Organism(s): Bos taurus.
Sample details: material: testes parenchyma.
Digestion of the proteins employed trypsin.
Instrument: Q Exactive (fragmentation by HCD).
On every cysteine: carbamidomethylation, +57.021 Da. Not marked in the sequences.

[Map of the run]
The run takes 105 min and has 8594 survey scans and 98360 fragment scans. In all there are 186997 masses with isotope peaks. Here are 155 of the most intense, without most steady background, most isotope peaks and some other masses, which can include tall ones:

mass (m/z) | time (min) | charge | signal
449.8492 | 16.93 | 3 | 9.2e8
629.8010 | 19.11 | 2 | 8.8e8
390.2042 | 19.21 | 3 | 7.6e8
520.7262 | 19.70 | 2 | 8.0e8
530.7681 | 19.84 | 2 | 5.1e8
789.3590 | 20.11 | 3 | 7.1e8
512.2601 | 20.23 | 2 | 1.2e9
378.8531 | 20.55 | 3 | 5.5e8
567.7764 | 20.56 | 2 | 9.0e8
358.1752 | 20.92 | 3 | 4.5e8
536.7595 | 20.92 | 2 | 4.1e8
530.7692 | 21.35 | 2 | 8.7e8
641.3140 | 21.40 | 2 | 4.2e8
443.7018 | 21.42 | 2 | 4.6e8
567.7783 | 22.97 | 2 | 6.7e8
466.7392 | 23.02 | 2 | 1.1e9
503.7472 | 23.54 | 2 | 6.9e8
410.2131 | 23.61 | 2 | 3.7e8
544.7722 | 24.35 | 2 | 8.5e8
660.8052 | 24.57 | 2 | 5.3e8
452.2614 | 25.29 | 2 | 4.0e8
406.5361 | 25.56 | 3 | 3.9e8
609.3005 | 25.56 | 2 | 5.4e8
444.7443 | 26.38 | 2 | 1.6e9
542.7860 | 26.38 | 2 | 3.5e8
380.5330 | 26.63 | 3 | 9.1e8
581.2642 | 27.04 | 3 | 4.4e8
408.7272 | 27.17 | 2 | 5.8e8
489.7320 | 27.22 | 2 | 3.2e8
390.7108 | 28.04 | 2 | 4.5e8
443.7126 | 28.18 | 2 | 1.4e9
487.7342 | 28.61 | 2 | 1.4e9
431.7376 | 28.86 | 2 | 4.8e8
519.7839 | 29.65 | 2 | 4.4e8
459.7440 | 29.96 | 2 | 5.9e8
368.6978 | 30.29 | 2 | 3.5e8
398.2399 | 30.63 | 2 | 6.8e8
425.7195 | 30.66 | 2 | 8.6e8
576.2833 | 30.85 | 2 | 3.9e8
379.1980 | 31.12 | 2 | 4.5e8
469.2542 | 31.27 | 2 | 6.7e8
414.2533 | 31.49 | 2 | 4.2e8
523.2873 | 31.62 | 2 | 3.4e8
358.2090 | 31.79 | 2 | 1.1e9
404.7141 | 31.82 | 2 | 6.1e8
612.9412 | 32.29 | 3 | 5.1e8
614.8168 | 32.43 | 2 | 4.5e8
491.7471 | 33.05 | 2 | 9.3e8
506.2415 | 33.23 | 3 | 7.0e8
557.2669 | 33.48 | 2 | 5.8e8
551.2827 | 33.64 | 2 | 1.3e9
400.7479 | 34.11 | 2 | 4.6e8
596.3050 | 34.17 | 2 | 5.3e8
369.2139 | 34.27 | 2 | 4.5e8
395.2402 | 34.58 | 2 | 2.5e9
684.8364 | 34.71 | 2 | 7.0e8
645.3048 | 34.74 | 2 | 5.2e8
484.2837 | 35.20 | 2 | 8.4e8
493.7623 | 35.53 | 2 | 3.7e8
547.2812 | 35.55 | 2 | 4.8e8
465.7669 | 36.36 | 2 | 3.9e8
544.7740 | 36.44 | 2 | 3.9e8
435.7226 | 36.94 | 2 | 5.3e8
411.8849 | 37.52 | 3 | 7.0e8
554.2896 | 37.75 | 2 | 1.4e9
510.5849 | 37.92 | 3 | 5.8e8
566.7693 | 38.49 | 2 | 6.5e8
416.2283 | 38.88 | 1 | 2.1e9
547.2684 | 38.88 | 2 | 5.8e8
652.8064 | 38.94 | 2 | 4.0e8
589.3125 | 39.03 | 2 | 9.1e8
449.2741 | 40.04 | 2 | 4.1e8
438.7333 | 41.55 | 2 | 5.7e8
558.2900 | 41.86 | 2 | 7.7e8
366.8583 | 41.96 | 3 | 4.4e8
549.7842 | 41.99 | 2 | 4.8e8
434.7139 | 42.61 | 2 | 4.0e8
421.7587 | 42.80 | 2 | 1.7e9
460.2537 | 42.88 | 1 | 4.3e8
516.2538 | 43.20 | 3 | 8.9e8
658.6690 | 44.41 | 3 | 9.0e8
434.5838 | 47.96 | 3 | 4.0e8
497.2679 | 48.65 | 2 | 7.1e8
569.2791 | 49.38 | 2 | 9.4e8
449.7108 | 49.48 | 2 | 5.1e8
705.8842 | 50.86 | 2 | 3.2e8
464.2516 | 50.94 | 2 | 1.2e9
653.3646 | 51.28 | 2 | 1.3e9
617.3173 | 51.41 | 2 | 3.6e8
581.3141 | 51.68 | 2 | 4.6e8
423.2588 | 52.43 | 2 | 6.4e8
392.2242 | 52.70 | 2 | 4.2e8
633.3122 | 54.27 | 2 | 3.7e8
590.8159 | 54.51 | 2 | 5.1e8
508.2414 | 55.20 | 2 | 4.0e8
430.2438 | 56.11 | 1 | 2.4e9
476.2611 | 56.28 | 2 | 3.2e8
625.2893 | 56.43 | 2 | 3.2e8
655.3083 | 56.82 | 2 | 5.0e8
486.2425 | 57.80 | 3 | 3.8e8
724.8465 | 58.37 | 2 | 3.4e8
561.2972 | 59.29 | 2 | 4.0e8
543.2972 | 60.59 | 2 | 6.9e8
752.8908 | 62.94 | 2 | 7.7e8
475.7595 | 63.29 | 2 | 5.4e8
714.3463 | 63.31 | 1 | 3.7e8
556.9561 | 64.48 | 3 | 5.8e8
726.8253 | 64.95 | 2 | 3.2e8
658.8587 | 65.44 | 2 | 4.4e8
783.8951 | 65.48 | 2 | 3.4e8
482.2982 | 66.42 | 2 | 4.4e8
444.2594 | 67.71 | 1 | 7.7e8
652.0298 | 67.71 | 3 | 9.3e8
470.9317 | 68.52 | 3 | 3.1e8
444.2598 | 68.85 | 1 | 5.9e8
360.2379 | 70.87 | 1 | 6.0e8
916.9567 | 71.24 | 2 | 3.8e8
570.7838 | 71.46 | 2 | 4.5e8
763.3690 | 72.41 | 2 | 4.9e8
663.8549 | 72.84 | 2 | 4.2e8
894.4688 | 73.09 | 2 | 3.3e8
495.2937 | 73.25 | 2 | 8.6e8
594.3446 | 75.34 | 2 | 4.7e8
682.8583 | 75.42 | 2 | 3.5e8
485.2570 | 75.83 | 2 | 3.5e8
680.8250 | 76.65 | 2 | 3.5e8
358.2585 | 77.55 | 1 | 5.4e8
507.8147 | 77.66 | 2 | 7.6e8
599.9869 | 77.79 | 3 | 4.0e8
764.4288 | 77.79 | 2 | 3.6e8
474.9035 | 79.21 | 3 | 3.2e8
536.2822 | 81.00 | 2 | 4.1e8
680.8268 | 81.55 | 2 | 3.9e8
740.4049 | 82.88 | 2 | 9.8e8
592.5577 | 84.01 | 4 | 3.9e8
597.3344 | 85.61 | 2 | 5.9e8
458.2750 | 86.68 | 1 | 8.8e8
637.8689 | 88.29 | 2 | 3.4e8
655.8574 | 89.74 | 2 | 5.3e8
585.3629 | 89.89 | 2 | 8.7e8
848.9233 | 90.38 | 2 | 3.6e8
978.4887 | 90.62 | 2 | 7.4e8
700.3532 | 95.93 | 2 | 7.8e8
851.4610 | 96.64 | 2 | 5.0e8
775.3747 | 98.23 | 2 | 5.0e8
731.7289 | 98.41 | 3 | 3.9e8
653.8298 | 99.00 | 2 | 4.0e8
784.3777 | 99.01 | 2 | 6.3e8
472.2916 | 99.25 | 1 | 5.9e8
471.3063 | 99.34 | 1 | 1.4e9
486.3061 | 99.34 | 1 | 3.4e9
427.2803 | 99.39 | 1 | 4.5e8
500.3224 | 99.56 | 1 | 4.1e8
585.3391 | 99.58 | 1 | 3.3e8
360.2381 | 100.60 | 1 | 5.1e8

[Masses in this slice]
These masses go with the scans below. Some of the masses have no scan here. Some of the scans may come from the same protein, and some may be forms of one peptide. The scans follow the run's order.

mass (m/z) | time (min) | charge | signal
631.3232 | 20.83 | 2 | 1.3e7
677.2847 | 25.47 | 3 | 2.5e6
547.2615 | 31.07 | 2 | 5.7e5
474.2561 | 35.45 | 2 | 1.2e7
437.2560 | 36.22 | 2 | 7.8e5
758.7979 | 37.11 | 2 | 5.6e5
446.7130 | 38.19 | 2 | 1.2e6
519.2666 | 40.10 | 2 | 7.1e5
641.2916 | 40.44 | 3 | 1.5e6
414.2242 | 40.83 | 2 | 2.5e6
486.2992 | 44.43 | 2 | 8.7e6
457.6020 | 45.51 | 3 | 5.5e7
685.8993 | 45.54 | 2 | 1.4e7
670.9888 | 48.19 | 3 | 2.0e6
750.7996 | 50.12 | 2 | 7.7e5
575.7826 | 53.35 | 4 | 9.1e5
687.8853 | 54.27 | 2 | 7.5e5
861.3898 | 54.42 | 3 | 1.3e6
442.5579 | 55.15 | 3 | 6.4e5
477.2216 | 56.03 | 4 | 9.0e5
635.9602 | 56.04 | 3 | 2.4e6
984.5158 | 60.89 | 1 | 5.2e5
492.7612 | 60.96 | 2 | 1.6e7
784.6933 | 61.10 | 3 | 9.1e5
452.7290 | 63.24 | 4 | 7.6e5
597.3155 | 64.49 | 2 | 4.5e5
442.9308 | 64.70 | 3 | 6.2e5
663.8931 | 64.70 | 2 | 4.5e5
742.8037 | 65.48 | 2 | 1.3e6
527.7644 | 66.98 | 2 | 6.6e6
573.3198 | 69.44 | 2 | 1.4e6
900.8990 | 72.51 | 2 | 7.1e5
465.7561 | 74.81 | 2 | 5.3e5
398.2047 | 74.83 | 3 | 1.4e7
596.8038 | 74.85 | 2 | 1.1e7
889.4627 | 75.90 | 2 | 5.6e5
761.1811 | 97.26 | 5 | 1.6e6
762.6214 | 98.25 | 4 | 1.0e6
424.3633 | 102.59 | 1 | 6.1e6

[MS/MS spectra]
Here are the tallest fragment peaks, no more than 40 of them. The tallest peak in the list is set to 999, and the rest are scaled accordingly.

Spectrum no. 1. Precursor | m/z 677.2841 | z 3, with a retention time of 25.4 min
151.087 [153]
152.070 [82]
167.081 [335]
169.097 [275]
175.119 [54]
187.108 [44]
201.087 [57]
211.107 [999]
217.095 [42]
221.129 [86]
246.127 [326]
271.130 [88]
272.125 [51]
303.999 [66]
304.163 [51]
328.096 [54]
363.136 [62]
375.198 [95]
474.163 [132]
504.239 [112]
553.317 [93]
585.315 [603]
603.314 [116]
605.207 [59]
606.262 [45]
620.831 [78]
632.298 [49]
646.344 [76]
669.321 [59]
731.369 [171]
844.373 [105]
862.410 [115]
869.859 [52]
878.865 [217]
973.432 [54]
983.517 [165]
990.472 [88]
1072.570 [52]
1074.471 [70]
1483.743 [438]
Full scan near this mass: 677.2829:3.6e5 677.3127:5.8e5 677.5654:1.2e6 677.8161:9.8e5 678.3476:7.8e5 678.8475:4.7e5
Fragment annotation:
y1 175.12
a2 246.13
y4-H2O(2+) 272.13
y2 304.16
y10(2+) 606.26
y5 632.30
y7 844.37
y15-H2O(2+) 869.86
y15(2+) 878.87
y8 973.43
y9 1074.47
Candidates:
1. CIDEETAHTEPDAQEER (confident, 99%)
From: AT-hook containing transcription factor 1 (AHCTF1, A0ABI0NZI5)

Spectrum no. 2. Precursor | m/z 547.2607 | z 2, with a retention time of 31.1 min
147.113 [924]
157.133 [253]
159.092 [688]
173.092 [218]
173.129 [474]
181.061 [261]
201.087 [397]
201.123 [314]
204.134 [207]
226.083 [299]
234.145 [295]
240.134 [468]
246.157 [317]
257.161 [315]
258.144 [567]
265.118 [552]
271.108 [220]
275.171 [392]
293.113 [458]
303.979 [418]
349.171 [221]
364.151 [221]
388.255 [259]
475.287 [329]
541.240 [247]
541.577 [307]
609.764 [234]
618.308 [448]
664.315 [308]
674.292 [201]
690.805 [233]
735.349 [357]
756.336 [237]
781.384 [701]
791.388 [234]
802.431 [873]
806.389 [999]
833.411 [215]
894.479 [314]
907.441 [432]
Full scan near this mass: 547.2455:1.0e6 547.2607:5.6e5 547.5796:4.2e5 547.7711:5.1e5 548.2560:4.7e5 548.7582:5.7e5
Fragment annotation:
y1 147.11
imm. W 159.09
y2 234.15
y3 349.17
y6 664.32
y7 735.35
y8 806.39
y9 907.44
Candidates:
1. WTAATVDDSK (confident, 99%)
From: AT-hook containing transcription factor 1 (AHCTF1, A0ABI0NZI5)

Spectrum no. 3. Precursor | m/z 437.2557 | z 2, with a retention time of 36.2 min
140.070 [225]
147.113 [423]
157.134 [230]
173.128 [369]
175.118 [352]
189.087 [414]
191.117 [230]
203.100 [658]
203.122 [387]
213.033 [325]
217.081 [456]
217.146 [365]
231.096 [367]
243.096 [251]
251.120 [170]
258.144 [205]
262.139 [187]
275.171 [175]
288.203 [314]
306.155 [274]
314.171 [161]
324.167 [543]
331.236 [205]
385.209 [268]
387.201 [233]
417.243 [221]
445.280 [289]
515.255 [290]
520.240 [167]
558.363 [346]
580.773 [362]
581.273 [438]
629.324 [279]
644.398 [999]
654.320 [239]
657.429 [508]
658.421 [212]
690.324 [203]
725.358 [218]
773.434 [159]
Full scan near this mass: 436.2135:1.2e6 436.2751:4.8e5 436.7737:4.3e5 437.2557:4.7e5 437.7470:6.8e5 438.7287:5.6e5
Fragment annotation:
y1 147.11
a2 189.09
b2 217.08
y2-NH3 258.14
y2 275.17
y4 445.28
y5 558.36
y6 657.43
Candidates:
1. SEVLGIQK (confident, 99%)
From: Tyrosine-protein kinase (JAK1, A3KMY9)

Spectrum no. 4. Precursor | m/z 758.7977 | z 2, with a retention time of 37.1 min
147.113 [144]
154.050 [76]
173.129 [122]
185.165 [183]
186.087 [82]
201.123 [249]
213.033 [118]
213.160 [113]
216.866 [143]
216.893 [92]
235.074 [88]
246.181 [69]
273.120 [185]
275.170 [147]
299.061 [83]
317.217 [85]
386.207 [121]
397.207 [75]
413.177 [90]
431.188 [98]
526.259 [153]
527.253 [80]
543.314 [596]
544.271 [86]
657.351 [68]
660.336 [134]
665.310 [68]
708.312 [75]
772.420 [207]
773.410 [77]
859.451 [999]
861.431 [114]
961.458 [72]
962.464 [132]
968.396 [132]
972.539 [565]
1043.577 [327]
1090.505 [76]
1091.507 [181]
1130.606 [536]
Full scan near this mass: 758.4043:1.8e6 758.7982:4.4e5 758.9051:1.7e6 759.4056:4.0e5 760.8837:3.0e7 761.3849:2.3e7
Fragment annotation:
y1 147.11
b2 235.07
y5 708.31
y7 968.40
Candidates:
1. SM[Oxidation]NEAMEWM[Oxidation]NNK (fairly confident, 85%)
2. something unlisted (doubtful, 15%)
From: Heat shock 70 kDa protein 4 (HSPA4, E1BBY7)
Further peaks fit a co-eluting peptide: LSGQSAISTQPEAVK, charge 2, m/z 758.41; its peaks: b2 201.12, y2 246.18, y3 317.22, b4 386.21, y5 543.31, b6 544.27, y7 772.42, y8 859.45, y9 972.54, y10 1043.58, y11 1130.61

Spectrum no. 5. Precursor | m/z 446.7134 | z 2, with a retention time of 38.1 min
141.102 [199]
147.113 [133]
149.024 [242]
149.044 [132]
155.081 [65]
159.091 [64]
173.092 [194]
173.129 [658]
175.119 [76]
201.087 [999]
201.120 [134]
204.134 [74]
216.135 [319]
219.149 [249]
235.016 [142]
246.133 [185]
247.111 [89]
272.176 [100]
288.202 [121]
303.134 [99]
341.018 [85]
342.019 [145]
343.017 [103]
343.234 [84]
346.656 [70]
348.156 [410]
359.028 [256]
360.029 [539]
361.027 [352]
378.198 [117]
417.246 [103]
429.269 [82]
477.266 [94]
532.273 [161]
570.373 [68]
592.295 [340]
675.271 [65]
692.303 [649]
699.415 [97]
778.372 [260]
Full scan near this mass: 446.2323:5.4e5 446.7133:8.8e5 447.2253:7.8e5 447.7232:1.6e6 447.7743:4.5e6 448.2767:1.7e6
Fragment annotation:
a2 173.13
y1 175.12
y2 288.20
y5(2+) 346.66
y3 417.25
y4 532.27
y5-NH3 675.27
y5 692.30
Candidates:
1. SLCDELR (confident, 99%)
From: Microtubule-associated protein 1S (MAP1S, A6QQ70)
Further peaks fit a co-eluting peptide: IWDVSSGK, charge 2, m/z 446.23; its peaks: y1 147.11, y2 204.13, y4 378.20, y5 477.27, y6 592.30, y7 778.37

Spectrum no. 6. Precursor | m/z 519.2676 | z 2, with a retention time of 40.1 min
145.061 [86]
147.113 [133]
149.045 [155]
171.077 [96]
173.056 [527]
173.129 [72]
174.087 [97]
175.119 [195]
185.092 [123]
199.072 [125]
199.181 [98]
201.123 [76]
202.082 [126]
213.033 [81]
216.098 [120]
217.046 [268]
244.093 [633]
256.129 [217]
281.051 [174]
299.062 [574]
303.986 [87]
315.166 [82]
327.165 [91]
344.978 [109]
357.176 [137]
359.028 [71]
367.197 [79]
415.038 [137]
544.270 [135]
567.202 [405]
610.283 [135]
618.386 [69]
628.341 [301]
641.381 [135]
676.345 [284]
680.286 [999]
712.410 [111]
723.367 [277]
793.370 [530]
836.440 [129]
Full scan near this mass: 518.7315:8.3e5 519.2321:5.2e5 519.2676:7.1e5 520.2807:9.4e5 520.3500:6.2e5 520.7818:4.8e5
Fragment annotation:
y1 147.11
a2 174.09
b2 202.08
b3 315.17
y3 367.20
y5 610.28
y6 723.37
Candidates:
1. NSIIDQYGK (fairly confident, 90%)
From: AT-hook containing transcription factor 1 (AHCTF1, A0ABI0NZI5)

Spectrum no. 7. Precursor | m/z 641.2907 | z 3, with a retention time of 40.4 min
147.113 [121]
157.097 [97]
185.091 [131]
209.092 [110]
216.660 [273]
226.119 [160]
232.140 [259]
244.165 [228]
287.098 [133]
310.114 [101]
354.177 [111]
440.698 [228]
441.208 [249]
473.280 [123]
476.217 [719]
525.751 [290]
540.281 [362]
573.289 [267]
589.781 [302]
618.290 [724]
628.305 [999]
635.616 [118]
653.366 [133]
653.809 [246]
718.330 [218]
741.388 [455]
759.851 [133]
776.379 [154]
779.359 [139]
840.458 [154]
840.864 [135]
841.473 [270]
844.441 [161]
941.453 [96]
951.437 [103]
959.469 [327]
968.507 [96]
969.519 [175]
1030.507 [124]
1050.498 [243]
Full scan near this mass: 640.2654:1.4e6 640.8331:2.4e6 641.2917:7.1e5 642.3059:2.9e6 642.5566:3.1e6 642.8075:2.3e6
Fragment annotation:
y1 147.11
b2-NH3 226.12
b3-H2O 354.18
parent-NH3(3+) 635.62
y12(2+) 718.33
y7 779.36
Candidates:
1. NKEDQYDHLDAADM[Oxidation]LK (tentative, 60%)
2. something unlisted (tentative, 40%)
From: Heat shock 70 kDa protein 4 (HSPA4, E1BBY7), if the peptide is right

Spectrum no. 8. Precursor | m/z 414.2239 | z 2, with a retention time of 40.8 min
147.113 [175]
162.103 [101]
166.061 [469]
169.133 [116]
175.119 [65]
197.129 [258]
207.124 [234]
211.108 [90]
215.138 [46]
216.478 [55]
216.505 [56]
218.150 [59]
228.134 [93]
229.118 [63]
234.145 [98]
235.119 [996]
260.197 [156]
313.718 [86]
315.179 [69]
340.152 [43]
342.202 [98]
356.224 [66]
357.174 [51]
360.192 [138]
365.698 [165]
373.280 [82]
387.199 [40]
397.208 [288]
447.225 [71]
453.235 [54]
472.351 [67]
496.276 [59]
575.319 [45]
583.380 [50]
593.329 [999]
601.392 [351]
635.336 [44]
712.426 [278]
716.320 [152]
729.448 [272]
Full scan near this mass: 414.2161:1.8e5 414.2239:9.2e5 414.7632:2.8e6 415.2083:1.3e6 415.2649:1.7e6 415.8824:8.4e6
Fragment annotation:
y1 147.11
int PV-CO 169.13
int PV 197.13
a2 207.12
y2 234.15
b2 235.12
int PVY 360.19
y6(2+) 365.70
y3 397.21
int PVYS 447.23
y4 496.28
y5-H2O 575.32
y5 593.33
Candidates:
1. PHPVYSK (confident, 99%)
From: Glutathione S-transferase (LOC783879, F6QEM8)

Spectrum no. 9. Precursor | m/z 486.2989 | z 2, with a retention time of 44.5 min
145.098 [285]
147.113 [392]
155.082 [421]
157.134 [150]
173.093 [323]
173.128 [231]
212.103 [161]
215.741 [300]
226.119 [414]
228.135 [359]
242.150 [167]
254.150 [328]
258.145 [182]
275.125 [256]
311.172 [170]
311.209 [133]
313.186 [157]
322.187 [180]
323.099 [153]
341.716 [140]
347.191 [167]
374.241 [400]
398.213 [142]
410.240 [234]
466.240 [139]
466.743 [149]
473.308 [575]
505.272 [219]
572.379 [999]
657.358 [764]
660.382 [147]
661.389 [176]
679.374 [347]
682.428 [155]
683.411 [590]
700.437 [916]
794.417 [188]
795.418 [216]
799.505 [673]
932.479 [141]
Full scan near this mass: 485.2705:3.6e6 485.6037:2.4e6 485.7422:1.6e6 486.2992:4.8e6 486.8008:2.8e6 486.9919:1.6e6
Fragment annotation:
a2 145.10
y1 147.11
b2-H2O 155.08
b2 173.09
int VQ 228.14
b3-H2O 254.15
int VVGG 313.19
y4 374.24
y5 473.31
y6 572.38
y7-NH3 683.41
y7 700.44
y8 799.51
Candidates:
1. ATVQVVGGLK (confident, 99%)
From: Kininogen-2 (KNG2, P01045)

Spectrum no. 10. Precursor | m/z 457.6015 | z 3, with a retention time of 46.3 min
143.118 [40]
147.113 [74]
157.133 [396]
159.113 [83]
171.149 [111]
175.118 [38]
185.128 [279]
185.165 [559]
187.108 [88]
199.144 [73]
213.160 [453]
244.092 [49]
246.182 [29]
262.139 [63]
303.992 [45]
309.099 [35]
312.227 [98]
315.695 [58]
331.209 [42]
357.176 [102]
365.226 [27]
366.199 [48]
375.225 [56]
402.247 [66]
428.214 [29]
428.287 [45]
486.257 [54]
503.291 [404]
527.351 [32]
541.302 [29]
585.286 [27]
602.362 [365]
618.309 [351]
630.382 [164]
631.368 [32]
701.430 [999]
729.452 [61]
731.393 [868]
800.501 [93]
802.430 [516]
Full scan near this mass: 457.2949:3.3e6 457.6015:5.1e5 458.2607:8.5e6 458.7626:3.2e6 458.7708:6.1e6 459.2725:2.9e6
Fragment annotation:
y1 147.11
a2 157.13
b2 185.13
y2 262.14
y3 375.23
y4-NH3 486.26
y4 503.29
Candidates:
1. AISTPIITAQLDK (fairly confident, 90%)
From: DNA-directed RNA polymerase III subunit RPC1 (POLR3A, A4IF62)

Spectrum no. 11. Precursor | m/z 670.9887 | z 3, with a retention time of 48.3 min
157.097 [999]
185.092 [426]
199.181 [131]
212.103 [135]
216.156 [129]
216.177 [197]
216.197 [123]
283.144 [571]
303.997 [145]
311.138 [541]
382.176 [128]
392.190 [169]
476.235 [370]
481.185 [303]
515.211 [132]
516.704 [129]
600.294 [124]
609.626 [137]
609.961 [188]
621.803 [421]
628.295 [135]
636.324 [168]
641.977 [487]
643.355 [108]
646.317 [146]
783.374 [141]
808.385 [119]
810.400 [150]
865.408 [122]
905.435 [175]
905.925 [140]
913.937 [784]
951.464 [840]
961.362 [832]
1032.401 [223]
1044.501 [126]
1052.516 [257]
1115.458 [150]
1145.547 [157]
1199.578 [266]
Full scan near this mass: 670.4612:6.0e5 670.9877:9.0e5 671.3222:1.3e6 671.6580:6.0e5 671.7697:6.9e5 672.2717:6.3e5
Fragment annotation:
a2 157.10
b2 185.09
int PN 212.10
y6(2+) 392.19
y8(2+) 476.24
int PNSSE 515.21
y10(2+) 600.29
y16(3+) 609.63
y16(3+) iso1 609.96
int PNSSEI 628.30
y17(3+) 641.98
y5 646.32
y6 783.37
y14(2+) 808.39
y15(2+) 865.41
y16(2+) 913.94
y8 951.46
y9 1052.52
y10 1199.58
Candidates:
1. SPPNSSEIFTPAHEENVR (fairly confident, 90%)
From: MAPK regulated corepressor interacting protein 1 (MCRIP1, A0A3Q1N7Q8)

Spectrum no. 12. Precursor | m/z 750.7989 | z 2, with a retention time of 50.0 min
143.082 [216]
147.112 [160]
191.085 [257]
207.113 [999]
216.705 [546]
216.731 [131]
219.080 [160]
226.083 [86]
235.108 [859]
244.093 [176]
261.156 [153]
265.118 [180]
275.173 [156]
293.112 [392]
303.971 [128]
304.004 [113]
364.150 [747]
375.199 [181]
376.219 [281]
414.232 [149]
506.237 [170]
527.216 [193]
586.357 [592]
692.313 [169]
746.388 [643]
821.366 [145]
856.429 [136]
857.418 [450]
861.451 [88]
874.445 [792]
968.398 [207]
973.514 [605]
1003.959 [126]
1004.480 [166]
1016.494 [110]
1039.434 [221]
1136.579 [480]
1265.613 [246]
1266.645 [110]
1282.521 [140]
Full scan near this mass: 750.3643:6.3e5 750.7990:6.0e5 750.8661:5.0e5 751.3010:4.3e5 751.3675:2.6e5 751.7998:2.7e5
Against scan 4, the neutral mass is about 16.00 Da lighter. The peaks in common include that scan's y1 and y7. Shifted by that mass: that scan's b2 to 219.08, y5 to 692.31.
Fragment annotation:
y1 147.11
a2 191.09
b2 219.08
y2 261.16
y3 375.20
y4 506.24
y5 692.31
y6 821.37
y7 968.40
y8 1039.43
y10 1282.52
Candidates:
1. SMNEAM[Oxidation]EWMNNK (confident, 99%)
From: Heat shock 70 kDa protein 4 (HSPA4, E1BBY7)
Further peaks fit a co-eluting peptide: AYEYVQCPITGAK, charge 2, m/z 750.36; its peaks: b2 235.11, y3 275.17, b3 364.15, y4 376.22, b4 527.22, y6 586.36, y7 746.39, y8 874.45, y9 973.51, y10 1136.58, y11 1265.61

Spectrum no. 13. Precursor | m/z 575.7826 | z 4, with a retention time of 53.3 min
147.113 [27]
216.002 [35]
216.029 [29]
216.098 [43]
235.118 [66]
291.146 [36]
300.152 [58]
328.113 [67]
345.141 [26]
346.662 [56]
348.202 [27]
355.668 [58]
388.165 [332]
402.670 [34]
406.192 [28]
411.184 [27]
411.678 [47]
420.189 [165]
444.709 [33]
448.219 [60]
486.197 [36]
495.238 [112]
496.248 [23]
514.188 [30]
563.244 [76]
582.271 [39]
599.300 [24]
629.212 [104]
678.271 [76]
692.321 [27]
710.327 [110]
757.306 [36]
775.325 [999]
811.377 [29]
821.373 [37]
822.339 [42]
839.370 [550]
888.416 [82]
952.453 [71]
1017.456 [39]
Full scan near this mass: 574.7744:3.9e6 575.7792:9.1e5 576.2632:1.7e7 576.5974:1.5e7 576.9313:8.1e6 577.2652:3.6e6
Fragment annotation:
y1 147.11
b5-H2O 496.25
Candidates:
1. TPISDDPPDTQEIHVIEHEK (tentative, 60%)
2. something unlisted (tentative, 40%)
From: AT-hook containing transcription factor 1 (AHCTF1, A0ABI0NZI5), if the peptide is right

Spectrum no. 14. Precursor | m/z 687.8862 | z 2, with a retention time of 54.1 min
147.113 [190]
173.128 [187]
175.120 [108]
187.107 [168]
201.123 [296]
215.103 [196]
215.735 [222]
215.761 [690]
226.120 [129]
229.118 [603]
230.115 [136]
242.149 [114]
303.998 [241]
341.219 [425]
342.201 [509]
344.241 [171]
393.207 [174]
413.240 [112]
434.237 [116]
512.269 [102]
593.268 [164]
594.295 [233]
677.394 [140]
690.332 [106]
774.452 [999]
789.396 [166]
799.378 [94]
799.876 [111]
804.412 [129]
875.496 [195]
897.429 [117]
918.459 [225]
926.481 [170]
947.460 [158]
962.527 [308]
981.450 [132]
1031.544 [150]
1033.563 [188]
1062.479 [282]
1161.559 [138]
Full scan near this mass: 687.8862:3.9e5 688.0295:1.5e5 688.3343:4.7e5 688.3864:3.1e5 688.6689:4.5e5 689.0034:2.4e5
Fragment annotation:
y1 147.11
a2 201.12
b2 229.12
y3 341.22
b3 342.20
b4 413.24
int PPPAA 434.24
y7 677.39
y8 774.45
y9 875.50
y10 962.53
y11 1033.56
Candidates:
1. DLLASTPPPAAPPK (confident, 99%)
From: Microtubule-associated protein 1S (MAP1S, A6QQ70)

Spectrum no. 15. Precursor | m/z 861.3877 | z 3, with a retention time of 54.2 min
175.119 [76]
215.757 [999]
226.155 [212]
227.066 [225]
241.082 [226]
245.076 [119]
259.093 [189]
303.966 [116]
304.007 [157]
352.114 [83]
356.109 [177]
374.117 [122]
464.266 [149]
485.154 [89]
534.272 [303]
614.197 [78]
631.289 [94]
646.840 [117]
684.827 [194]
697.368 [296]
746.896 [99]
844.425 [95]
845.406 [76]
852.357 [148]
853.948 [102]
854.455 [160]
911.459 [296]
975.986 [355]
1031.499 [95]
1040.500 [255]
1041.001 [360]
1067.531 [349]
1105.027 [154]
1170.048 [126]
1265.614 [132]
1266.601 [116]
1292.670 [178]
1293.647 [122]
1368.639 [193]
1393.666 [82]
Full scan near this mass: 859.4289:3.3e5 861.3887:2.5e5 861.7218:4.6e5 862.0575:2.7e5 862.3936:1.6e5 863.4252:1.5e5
Fragment annotation:
int PK 226.16
b2-H2O 227.07
int EE-H2O 241.08
b2 245.08
int EE 259.09
b3-H2O 356.11
b3 374.12
b4-H2O 485.15
y9(2+) 534.27
b5-H2O 614.20
y5 631.29
y11(2+) 646.84
y12(2+) 697.37
y13(2+) 746.90
y15(2+) 853.95
y15(2+) iso1 854.46
y16(2+) 911.46
y17(2+) 975.99
y18-H2O(2+) 1031.50
y18(2+) 1040.50
y18(2+) iso1 1041.00
y9 1067.53
y19(2+) 1105.03
y11 1292.67
Candidates:
1. EDEEEEDDVVTPKPPIEPEEEK (confident, 99%)
From: Cytoplasmic dynein 1 intermediate chain 2 (DYNC1I2, Q0III3)

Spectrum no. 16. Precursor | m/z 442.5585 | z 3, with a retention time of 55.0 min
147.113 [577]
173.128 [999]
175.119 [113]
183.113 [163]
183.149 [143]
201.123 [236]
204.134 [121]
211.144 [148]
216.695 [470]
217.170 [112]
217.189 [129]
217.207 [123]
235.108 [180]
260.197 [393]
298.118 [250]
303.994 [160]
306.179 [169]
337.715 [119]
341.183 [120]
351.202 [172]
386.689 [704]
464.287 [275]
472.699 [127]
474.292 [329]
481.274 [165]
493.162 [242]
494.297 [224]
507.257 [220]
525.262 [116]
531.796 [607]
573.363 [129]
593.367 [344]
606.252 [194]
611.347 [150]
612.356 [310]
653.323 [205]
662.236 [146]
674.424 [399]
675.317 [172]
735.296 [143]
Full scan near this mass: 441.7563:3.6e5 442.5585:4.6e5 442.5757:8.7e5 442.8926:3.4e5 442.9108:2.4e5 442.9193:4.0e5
Fragment annotation:
y1 147.11
y2 260.20
y4 474.29
b4-H2O 493.16
y5 573.36
b5-H2O 606.25
b6-H2O 735.30
Candidates:
1. EDHEIEVDVLK (fairly confident, 90%)
From: AT-hook containing transcription factor 1 (AHCTF1, A0ABI0NZI5)
Further peaks fit a co-eluting peptide: KPDPSQPLLFGK, charge 3, m/z 442.92; its peaks: y2 204.13, b3 341.18, y3 351.20, y4 464.29, b6 653.32, y6 674.42

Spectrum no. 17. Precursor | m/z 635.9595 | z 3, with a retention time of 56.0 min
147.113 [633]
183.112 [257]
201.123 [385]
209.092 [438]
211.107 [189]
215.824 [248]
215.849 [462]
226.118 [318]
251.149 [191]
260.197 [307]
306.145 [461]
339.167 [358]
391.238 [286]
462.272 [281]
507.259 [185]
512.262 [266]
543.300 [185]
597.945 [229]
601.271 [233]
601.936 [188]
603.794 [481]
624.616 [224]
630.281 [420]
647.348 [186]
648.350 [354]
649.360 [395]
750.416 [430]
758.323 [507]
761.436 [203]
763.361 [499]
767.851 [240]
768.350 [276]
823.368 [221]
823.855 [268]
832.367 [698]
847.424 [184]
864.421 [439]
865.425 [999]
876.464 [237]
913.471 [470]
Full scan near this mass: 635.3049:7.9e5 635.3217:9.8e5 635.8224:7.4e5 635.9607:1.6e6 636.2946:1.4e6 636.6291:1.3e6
Fragment annotation:
y1 147.11
b2-NH3 226.12
y2 260.20
y3 391.24
y9(2+) 507.26
y15(3+) 597.95
parent-NH3(3+) 630.28
y6 648.35
b13(2+) 758.32
y7 763.36
y13(2+) 767.85
y13(2+) iso1 768.35
y14-H2O(2+) 823.37
b14(2+) 823.86
y14(2+) 832.37
y8 876.46
Candidates:
1. NKEDQYDHLDAADMLK (confident, 99%)
From: Heat shock 70 kDa protein 4 (HSPA4, E1BBY7)

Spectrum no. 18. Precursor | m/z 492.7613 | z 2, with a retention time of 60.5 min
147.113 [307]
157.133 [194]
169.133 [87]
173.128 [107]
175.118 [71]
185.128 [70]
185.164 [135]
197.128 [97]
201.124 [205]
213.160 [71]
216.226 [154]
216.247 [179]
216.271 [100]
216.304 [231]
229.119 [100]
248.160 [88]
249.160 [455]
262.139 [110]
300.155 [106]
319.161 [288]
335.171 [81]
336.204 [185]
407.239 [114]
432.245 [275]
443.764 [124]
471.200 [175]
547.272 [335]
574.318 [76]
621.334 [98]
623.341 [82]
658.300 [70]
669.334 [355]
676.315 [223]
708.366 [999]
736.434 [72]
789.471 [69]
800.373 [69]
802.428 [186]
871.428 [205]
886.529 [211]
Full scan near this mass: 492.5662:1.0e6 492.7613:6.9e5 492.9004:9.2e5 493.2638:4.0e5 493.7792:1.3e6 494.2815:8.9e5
Fragment annotation:
y1 175.12
a2 249.16
y5 621.33
y6 708.37
y7 871.43
Candidates:
1. LYSEFLGR (confident, 98%)
From: Glutathione S-transferase (LOC783879, F6QEM8)
Further peaks fit a co-eluting peptide: VVHAFDMEDLGDK, charge 3, m/z 492.57; its peaks: y1 147.11, y2 262.14, y3 319.16, b3 336.20, b4 407.24, y4 432.25, y5 547.27, b6 669.33, y6 676.32, b7 800.37

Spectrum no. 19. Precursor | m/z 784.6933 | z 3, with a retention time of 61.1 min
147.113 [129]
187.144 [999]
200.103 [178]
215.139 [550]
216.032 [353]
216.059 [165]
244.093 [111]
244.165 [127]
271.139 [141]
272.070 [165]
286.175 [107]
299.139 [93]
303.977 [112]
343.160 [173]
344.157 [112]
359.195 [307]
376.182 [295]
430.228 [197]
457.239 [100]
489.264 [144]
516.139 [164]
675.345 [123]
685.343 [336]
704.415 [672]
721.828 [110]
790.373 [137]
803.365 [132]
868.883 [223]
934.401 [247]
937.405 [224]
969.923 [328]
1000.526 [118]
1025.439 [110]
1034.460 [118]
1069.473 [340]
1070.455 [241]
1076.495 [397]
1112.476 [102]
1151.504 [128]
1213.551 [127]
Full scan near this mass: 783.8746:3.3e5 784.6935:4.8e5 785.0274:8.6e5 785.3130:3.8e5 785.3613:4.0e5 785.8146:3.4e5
Fragment annotation:
y1 147.11
a2 187.14
int AQ 200.10
b2 215.14
y5-H2O(2+) 271.14
b3 286.18
y3 359.20
y4 430.23
y12(2+) 721.83
y13(2+) 803.37
y14(2+) 868.88
y15(2+) 934.40
y16(2+) 969.92
y17-NH3(2+) 1025.44
y18(2+) 1069.47
y9 1076.50
y10 1213.55
Candidates:
1. TLAQAMMYTQHPEQYEAPDK (confident, 99%)
From: Transportin 2 (TNPO2, A0A3Q1MEC9)
Further peaks fit a co-eluting peptide: ECEDVM[Oxidation]DWINDK, charge 2, m/z 785.31; its peaks: y3 376.18, y4 489.26, y5 675.35, y6 790.37, y7 937.41, y9 1151.50

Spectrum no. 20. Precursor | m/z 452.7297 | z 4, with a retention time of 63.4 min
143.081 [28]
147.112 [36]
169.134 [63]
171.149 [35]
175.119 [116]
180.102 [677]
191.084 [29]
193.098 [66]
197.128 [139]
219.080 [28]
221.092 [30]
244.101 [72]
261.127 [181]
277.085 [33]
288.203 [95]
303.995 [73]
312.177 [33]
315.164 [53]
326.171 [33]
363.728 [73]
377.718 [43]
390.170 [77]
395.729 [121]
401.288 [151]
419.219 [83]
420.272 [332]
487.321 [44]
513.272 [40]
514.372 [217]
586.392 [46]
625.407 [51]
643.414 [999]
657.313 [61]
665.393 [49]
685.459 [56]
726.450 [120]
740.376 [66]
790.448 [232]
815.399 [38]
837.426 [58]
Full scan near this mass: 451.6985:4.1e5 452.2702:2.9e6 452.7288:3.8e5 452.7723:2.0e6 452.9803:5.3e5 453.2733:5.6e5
Fragment annotation:
y1 147.11
y7(2+) 419.22
b5 657.31
y6 740.38
y7 837.43
Candidates:
1. YAHWVVSQPPDMHLK (leaning, 75%)
2. something unlisted (doubtful, 25%)
From: Transportin 2 (TNPO2, A0A3Q1MEC9), if the peptide is right

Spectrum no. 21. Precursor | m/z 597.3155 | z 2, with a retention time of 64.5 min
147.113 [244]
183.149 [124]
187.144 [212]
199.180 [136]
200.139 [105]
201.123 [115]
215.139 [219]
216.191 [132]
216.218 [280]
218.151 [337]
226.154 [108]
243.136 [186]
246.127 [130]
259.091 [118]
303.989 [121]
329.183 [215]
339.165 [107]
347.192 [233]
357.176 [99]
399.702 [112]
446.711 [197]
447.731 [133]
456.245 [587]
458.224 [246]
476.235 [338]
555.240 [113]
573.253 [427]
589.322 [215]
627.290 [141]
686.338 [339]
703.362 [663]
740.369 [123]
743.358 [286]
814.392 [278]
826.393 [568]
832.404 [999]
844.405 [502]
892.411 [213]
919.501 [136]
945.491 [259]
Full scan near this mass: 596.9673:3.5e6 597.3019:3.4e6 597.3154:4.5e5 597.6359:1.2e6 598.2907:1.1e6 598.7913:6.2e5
Fragment annotation: -
Candidates: unassigned
Some peaks fit a peptide that may have been co-isolated: KVDDDLGTIENLEEAK, charge 3, m/z 596.97; its peaks: y1 147.11, y2 218.15, y3 347.19, b4 458.22, y4 476.24, b5 573.25, y5 589.32, b6 686.34, y6 703.36, b7 743.36, y7 832.40, b8 844.41, y8 945.49

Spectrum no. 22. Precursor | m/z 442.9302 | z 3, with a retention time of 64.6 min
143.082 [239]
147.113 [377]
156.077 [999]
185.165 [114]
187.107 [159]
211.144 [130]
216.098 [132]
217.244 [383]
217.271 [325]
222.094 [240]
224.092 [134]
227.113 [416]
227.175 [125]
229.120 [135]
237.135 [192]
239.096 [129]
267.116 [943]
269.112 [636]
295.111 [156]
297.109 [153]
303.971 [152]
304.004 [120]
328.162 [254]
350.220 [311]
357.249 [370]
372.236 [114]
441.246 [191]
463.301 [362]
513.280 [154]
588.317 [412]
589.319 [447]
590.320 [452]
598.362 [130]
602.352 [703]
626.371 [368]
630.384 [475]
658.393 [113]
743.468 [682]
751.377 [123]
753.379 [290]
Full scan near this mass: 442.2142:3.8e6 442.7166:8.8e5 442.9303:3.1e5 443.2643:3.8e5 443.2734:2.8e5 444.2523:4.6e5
Fragment annotation:
y1 147.11
b2 237.14
b3 350.22
y3 357.25
b4 463.30
y6 602.35
b5 626.37
Candidates:
1. VHILYVGSTPLK (confident, 99%)
From: Exosome complex component CSL4 (EXOSC1, A0AAA9T6S9)

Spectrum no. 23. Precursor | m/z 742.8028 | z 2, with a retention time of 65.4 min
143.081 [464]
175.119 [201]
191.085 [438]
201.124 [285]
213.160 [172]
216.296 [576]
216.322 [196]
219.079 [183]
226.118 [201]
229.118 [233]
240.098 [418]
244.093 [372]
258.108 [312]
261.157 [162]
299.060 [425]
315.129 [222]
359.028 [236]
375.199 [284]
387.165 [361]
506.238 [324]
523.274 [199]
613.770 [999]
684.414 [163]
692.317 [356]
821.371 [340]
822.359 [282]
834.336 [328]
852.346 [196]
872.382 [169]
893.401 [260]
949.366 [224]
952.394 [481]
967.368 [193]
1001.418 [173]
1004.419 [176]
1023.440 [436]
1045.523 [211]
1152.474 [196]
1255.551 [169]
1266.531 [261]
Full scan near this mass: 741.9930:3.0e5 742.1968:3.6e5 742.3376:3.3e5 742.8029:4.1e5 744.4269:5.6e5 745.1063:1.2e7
Against scan 12, the neutral mass is about 15.99 Da lighter. Shared peaks include scan 12's b2, y2, y3, y4, y5 and y6. Shifted by that mass: scan 12's y7 to 952.39, y8 to 1023.44, y10 to 1266.53.
Fragment annotation:
a2 191.09
b2 219.08
y2 261.16
int NEA 315.13
y3 375.20
y4 506.24
y5 692.32
y6 821.37
y7 952.39
y8 1023.44
y9 1152.47
y10 1266.53
Candidates:
1. SMNEAMEWMNNK (confident, 99%)
From: Heat shock 70 kDa protein 4 (HSPA4, E1BBY7)

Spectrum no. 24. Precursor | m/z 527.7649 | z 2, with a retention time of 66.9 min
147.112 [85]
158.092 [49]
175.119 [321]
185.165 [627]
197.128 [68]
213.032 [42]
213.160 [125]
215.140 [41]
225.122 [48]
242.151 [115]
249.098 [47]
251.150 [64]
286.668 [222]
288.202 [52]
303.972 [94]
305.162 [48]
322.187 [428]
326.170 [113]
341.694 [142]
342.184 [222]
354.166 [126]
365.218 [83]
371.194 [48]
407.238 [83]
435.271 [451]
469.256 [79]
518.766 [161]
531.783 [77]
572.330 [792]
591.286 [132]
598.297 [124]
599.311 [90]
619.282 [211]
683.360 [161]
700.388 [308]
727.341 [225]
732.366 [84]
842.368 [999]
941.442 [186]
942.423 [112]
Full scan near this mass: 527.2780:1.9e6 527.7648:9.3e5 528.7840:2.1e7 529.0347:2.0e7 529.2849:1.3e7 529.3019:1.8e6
Fragment annotation:
y1-NH3 158.09
y1 175.12
a2 185.17
b2 213.16
y2-NH3 305.16
y2 322.19
y3 469.26
y4 598.30
y5 727.34
y6 842.37
y7 941.44
Candidates:
1. LVDEEFFR (confident, 99%)
From: Microtubule-associated protein 1S (MAP1S, A6QQ70)

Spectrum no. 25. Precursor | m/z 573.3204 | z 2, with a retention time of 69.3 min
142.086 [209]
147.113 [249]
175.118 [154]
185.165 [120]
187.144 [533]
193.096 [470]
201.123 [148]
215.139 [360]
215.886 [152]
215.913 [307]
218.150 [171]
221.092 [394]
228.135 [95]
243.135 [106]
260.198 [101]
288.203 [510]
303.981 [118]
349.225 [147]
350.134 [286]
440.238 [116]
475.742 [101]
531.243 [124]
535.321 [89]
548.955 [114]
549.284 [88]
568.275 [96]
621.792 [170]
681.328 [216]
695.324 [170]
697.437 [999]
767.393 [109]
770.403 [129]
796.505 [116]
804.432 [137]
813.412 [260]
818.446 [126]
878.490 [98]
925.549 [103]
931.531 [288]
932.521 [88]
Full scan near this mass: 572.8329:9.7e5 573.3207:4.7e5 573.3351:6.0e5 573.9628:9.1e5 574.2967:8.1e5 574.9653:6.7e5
Fragment annotation:
y1 175.12
a2 193.10
b2 221.09
y2 288.20
y6(2+) 349.23
b3 350.13
y6 697.44
y7 796.51
y8 925.55
Candidates:
1. GYEVPQIALR (confident, 99%)
From: Calcium binding protein 39 like (CAB39L, F1MMV6)

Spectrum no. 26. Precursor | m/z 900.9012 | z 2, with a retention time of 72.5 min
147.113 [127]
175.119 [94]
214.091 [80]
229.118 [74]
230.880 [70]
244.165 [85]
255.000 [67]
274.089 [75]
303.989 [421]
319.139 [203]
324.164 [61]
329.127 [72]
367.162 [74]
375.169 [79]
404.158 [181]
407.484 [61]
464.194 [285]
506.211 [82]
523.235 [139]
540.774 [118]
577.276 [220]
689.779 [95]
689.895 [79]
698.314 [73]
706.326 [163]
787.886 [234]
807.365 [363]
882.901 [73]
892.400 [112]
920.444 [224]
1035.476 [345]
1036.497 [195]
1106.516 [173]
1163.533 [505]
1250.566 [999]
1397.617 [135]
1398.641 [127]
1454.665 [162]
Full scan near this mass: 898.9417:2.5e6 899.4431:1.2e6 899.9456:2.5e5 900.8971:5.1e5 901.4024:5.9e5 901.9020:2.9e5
Fragment annotation:
y1 175.12
int DL 229.12
a3 319.14
b3-H2O 329.13
b4 404.16
y3 464.19
y4 577.28
y5 706.33
y6 807.37
parent-NH3(2+) 892.40
y7 920.44
y8 1035.48
y9 1106.52
y10 1163.53
y11 1250.57
y12 1397.62
y13 1454.67
Candidates:
1. MTNGFSGADLTEICQ[Deamidated]R (confident, 99%)
From: Transitional endoplasmic reticulum ATPase (VCP, Q3ZBT1)

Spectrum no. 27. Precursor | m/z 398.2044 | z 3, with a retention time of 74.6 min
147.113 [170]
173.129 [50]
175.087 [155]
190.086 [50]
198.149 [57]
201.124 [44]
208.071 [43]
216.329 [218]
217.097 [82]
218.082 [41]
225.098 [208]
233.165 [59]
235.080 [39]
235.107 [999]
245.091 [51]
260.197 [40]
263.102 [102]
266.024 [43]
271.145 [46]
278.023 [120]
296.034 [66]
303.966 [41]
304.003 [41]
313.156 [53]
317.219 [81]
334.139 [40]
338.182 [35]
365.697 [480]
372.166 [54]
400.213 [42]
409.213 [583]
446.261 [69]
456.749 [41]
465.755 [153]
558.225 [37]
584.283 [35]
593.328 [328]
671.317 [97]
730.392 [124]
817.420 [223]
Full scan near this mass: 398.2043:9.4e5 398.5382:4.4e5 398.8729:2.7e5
Fragment annotation:
y1 147.11
int IS-CO 173.13
int IS 201.12
int SH 225.10
a2 235.11
b2-H2O 245.09
y2 260.20
b2 263.10
y3 317.22
int FEG 334.14
int ISH 338.18
y6(2+) 365.70
int SHF 372.17
y7(2+) 409.21
y4 446.26
y8-H2O(2+) 456.75
y8(2+) 465.76
y5 593.33
y6 730.39
y7 817.42
Candidates:
1. DFISHFEGLK (confident, 99%)
From: Glutathione S-transferase (LOC783879, F6QEM8)

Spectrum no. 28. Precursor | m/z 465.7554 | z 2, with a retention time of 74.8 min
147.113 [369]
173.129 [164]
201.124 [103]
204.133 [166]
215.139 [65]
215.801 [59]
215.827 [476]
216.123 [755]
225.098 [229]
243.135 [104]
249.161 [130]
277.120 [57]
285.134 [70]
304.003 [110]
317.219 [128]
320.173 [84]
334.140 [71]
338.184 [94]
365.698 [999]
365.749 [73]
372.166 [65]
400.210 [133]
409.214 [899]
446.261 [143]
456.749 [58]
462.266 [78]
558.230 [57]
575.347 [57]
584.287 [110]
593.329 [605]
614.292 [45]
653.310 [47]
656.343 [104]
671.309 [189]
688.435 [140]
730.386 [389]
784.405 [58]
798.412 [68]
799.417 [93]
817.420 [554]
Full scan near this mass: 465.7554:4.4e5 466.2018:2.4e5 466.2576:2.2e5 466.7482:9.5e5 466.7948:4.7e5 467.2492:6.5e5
Compared with scan 27, this peptide measures about 262.10 Da lighter. The two peak together, so the shorter may have broken off the longer in the ion source. Recurring here: scan 27's y1, y3, y4, y5, y6, y6(2+), y7 and y7(2+).
Fragment annotation:
y1 147.11
a2 173.13
b2 201.12
int SH 225.10
int FE 277.12
int HF 285.13
y3 317.22
b3-H2O 320.17
int FEG 334.14
b3 338.18
y6(2+) 365.70
int SHF 372.17
y7-H2O(2+) 400.21
y7(2+) 409.21
y4 446.26
parent-H2O(2+) 456.75
y5 593.33
b5 614.29
b6-H2O 653.31
b6 671.31
y6 730.39
b7 784.41
y7-H2O 799.42
y7 817.42
Candidates:
1. ISHFEGLK (confident, 99%)
From: Glutathione S-transferase (LOC783879, F6QEM8)

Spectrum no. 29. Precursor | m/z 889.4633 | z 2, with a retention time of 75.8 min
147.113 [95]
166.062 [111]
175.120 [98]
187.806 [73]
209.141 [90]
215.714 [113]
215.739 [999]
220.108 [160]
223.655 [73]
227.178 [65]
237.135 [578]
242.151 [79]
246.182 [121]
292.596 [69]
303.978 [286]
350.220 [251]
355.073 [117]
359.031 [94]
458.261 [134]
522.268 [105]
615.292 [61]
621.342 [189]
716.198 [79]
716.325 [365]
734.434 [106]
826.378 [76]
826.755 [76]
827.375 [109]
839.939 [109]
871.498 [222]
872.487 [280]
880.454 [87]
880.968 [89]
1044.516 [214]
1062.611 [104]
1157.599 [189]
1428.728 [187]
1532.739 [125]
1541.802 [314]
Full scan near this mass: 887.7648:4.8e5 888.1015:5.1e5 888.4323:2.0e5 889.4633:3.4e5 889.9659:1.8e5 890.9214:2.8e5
Fragment annotation: -
Candidates: unassigned

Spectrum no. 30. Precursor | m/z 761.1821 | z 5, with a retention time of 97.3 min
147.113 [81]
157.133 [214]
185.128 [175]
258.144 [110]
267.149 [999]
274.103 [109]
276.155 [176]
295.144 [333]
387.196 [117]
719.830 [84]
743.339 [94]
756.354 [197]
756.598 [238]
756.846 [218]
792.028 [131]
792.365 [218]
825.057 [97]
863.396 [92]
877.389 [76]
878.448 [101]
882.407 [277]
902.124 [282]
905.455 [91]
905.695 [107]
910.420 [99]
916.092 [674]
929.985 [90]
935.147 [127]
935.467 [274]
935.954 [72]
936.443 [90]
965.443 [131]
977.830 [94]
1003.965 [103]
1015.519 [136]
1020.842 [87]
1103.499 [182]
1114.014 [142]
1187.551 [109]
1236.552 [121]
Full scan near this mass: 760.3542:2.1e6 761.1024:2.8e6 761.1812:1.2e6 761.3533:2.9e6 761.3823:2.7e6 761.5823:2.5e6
Fragment annotation:
y1 147.11
a2 157.13
b2 185.13
y25(3+) 878.45
y26(3+) 902.12
y18(2+) 929.99
y27(3+) 935.15
y28(3+) 977.83
y29(3+) 1020.84
Candidates:
1. LADDVDLEQVANETHGHVGADLAALCSEAALQ[Deamidated]AIRK (doubtful, 20%)
2. LADDVDLEQVANETHGHVGADLAALCSEAALQAIRK isolated at M+1 (doubtful, 5%)
3. LADDVDLEQVAN[Deamidated]ETHGHVGADLAALCSEAALQAIRK (doubtful, 5%)
4. something unlisted (leaning, 70%)
From: Transitional endoplasmic reticulum ATPase (VCP, Q3ZBT1), if the peptide is right

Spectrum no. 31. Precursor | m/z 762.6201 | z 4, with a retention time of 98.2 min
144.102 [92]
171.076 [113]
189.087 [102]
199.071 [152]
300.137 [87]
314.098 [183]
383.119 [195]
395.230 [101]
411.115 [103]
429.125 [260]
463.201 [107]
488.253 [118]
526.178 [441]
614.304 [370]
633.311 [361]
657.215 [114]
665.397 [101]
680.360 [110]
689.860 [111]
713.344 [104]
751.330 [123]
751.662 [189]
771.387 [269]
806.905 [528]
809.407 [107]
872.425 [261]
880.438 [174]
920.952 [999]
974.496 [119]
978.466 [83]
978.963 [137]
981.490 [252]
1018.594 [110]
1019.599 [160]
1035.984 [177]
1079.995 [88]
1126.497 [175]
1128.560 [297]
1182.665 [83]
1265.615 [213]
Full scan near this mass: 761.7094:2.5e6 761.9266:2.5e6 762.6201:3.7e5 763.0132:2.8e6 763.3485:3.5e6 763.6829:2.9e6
Fragment annotation:
y10(3+) 463.20
b6-H2O 665.40
y18(3+) 751.33
y18(3+) iso1 751.66
y18(2+) 1126.50
Candidates:
1. QLQVTLIPTFDSVAM[Oxidation]HEWYEETHTR (tentative, 60%)
2. something unlisted (tentative, 40%)
From: Microtubule-associated protein 1S (MAP1S, A6QQ70), if the peptide is right
Further peaks fit a co-eluting peptide: ESDDPMAYIHFTAEGEVTFK, charge 3, m/z 763.01; its peaks: y3 395.23, y6 680.36, y7 809.41, y8 880.44, y9 981.49, y10 1128.56, y11 1265.62

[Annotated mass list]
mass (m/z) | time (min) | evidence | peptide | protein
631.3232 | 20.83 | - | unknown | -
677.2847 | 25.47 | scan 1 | CIDEETAHTEPDAQEER | AHCTF1
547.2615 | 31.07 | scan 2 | WTAATVDDSK | AHCTF1
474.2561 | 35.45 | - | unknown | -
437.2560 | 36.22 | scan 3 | SEVLGIQK | JAK1
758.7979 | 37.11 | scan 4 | SM[Oxidation]NEAMEWM[Oxidation]NNK | HSPA4
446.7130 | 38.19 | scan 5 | SLCDELR | MAP1S
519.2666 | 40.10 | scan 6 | NSIIDQYGK | AHCTF1
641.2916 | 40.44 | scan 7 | NKEDQYDHLDAADM[Oxidation]LK (uncertain) | HSPA4, if the peptide is right
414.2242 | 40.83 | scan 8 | PHPVYSK | Glutathione S-transferase (F6QEM8)
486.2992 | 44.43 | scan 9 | ATVQVVGGLK | KNG2
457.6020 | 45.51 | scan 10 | AISTPIITAQLDK | POLR3A
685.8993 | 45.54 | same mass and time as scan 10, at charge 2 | AISTPIITAQLDK | POLR3A
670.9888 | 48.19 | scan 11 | SPPNSSEIFTPAHEENVR | MCRIP1
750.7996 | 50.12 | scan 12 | SMNEAM[Oxidation]EWMNNK | HSPA4
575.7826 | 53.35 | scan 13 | TPISDDPPDTQEIHVIEHEK (uncertain) | AHCTF1, if the peptide is right
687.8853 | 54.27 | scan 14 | DLLASTPPPAAPPK | MAP1S
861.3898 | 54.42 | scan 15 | EDEEEEDDVVTPKPPIEPEEEK | DYNC1I2
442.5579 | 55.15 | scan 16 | EDHEIEVDVLK | AHCTF1
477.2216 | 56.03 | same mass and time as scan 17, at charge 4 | NKEDQYDHLDAADMLK | HSPA4
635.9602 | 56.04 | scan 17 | NKEDQYDHLDAADMLK | HSPA4
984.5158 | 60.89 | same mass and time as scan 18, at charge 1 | LYSEFLGR | Glutathione S-transferase (F6QEM8)
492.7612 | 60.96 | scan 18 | LYSEFLGR | Glutathione S-transferase (F6QEM8)
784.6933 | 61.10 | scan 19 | TLAQAMMYTQHPEQYEAPDK | TNPO2
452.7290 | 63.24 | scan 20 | YAHWVVSQPPDMHLK (uncertain) | TNPO2, if the peptide is right
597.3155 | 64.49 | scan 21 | unknown | -
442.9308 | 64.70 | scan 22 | VHILYVGSTPLK | EXOSC1
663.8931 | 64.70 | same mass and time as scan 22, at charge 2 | VHILYVGSTPLK | EXOSC1
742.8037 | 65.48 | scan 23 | SMNEAMEWMNNK | HSPA4
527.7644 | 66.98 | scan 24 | LVDEEFFR | MAP1S
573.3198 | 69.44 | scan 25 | GYEVPQIALR | CAB39L
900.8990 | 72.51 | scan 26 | MTNGFSGADLTEICQ[Deamidated]R | VCP
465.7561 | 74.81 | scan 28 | ISHFEGLK | Glutathione S-transferase (F6QEM8)
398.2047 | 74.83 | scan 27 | DFISHFEGLK | Glutathione S-transferase (F6QEM8)
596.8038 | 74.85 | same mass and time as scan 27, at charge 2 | DFISHFEGLK | Glutathione S-transferase (F6QEM8)
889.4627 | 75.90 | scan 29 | unknown | -
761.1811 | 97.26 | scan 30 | LADDVDLEQVANETHGHVGADLAALCSEAALQ[Deamidated]AIRK (only a guess) | VCP, if the peptide is right
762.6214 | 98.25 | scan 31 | QLQVTLIPTFDSVAM[Oxidation]HEWYEETHTR (uncertain) | MAP1S, if the peptide is right
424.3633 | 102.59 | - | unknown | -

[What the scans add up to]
- Scans 1, 2, 6 and 16: 4 peptides of AT-hook containing transcription factor 1 (AHCTF1, A0ABI0NZI5). These scans cover residues 1029-1037, 1280-1289, 1532-1542 and 2111-2127 of its 2311 residues. Scan 13 may belong here too.
- Scans 4, 12, 17 and 23: 2 peptides of Heat shock 70 kDa protein 4 (HSPA4, E1BBY7). These scans cover residues 718-733 and 737-748 of its 840 residues. Scan 7 may belong here too.
- Scans 5, 14 and 24: 3 peptides of Microtubule-associated protein 1S (MAP1S, A6QQ70). These scans cover residues 98-104, 152-165 and 969-976 of its 1066 residues. Scan 31 may belong here too.
- Scans 8, 18, 27 and 28: 4 peptides of Glutathione S-transferase (LOC783879, F6QEM8). These scans cover residues 162-169, 208-217 and 230-236 of its 243 residues.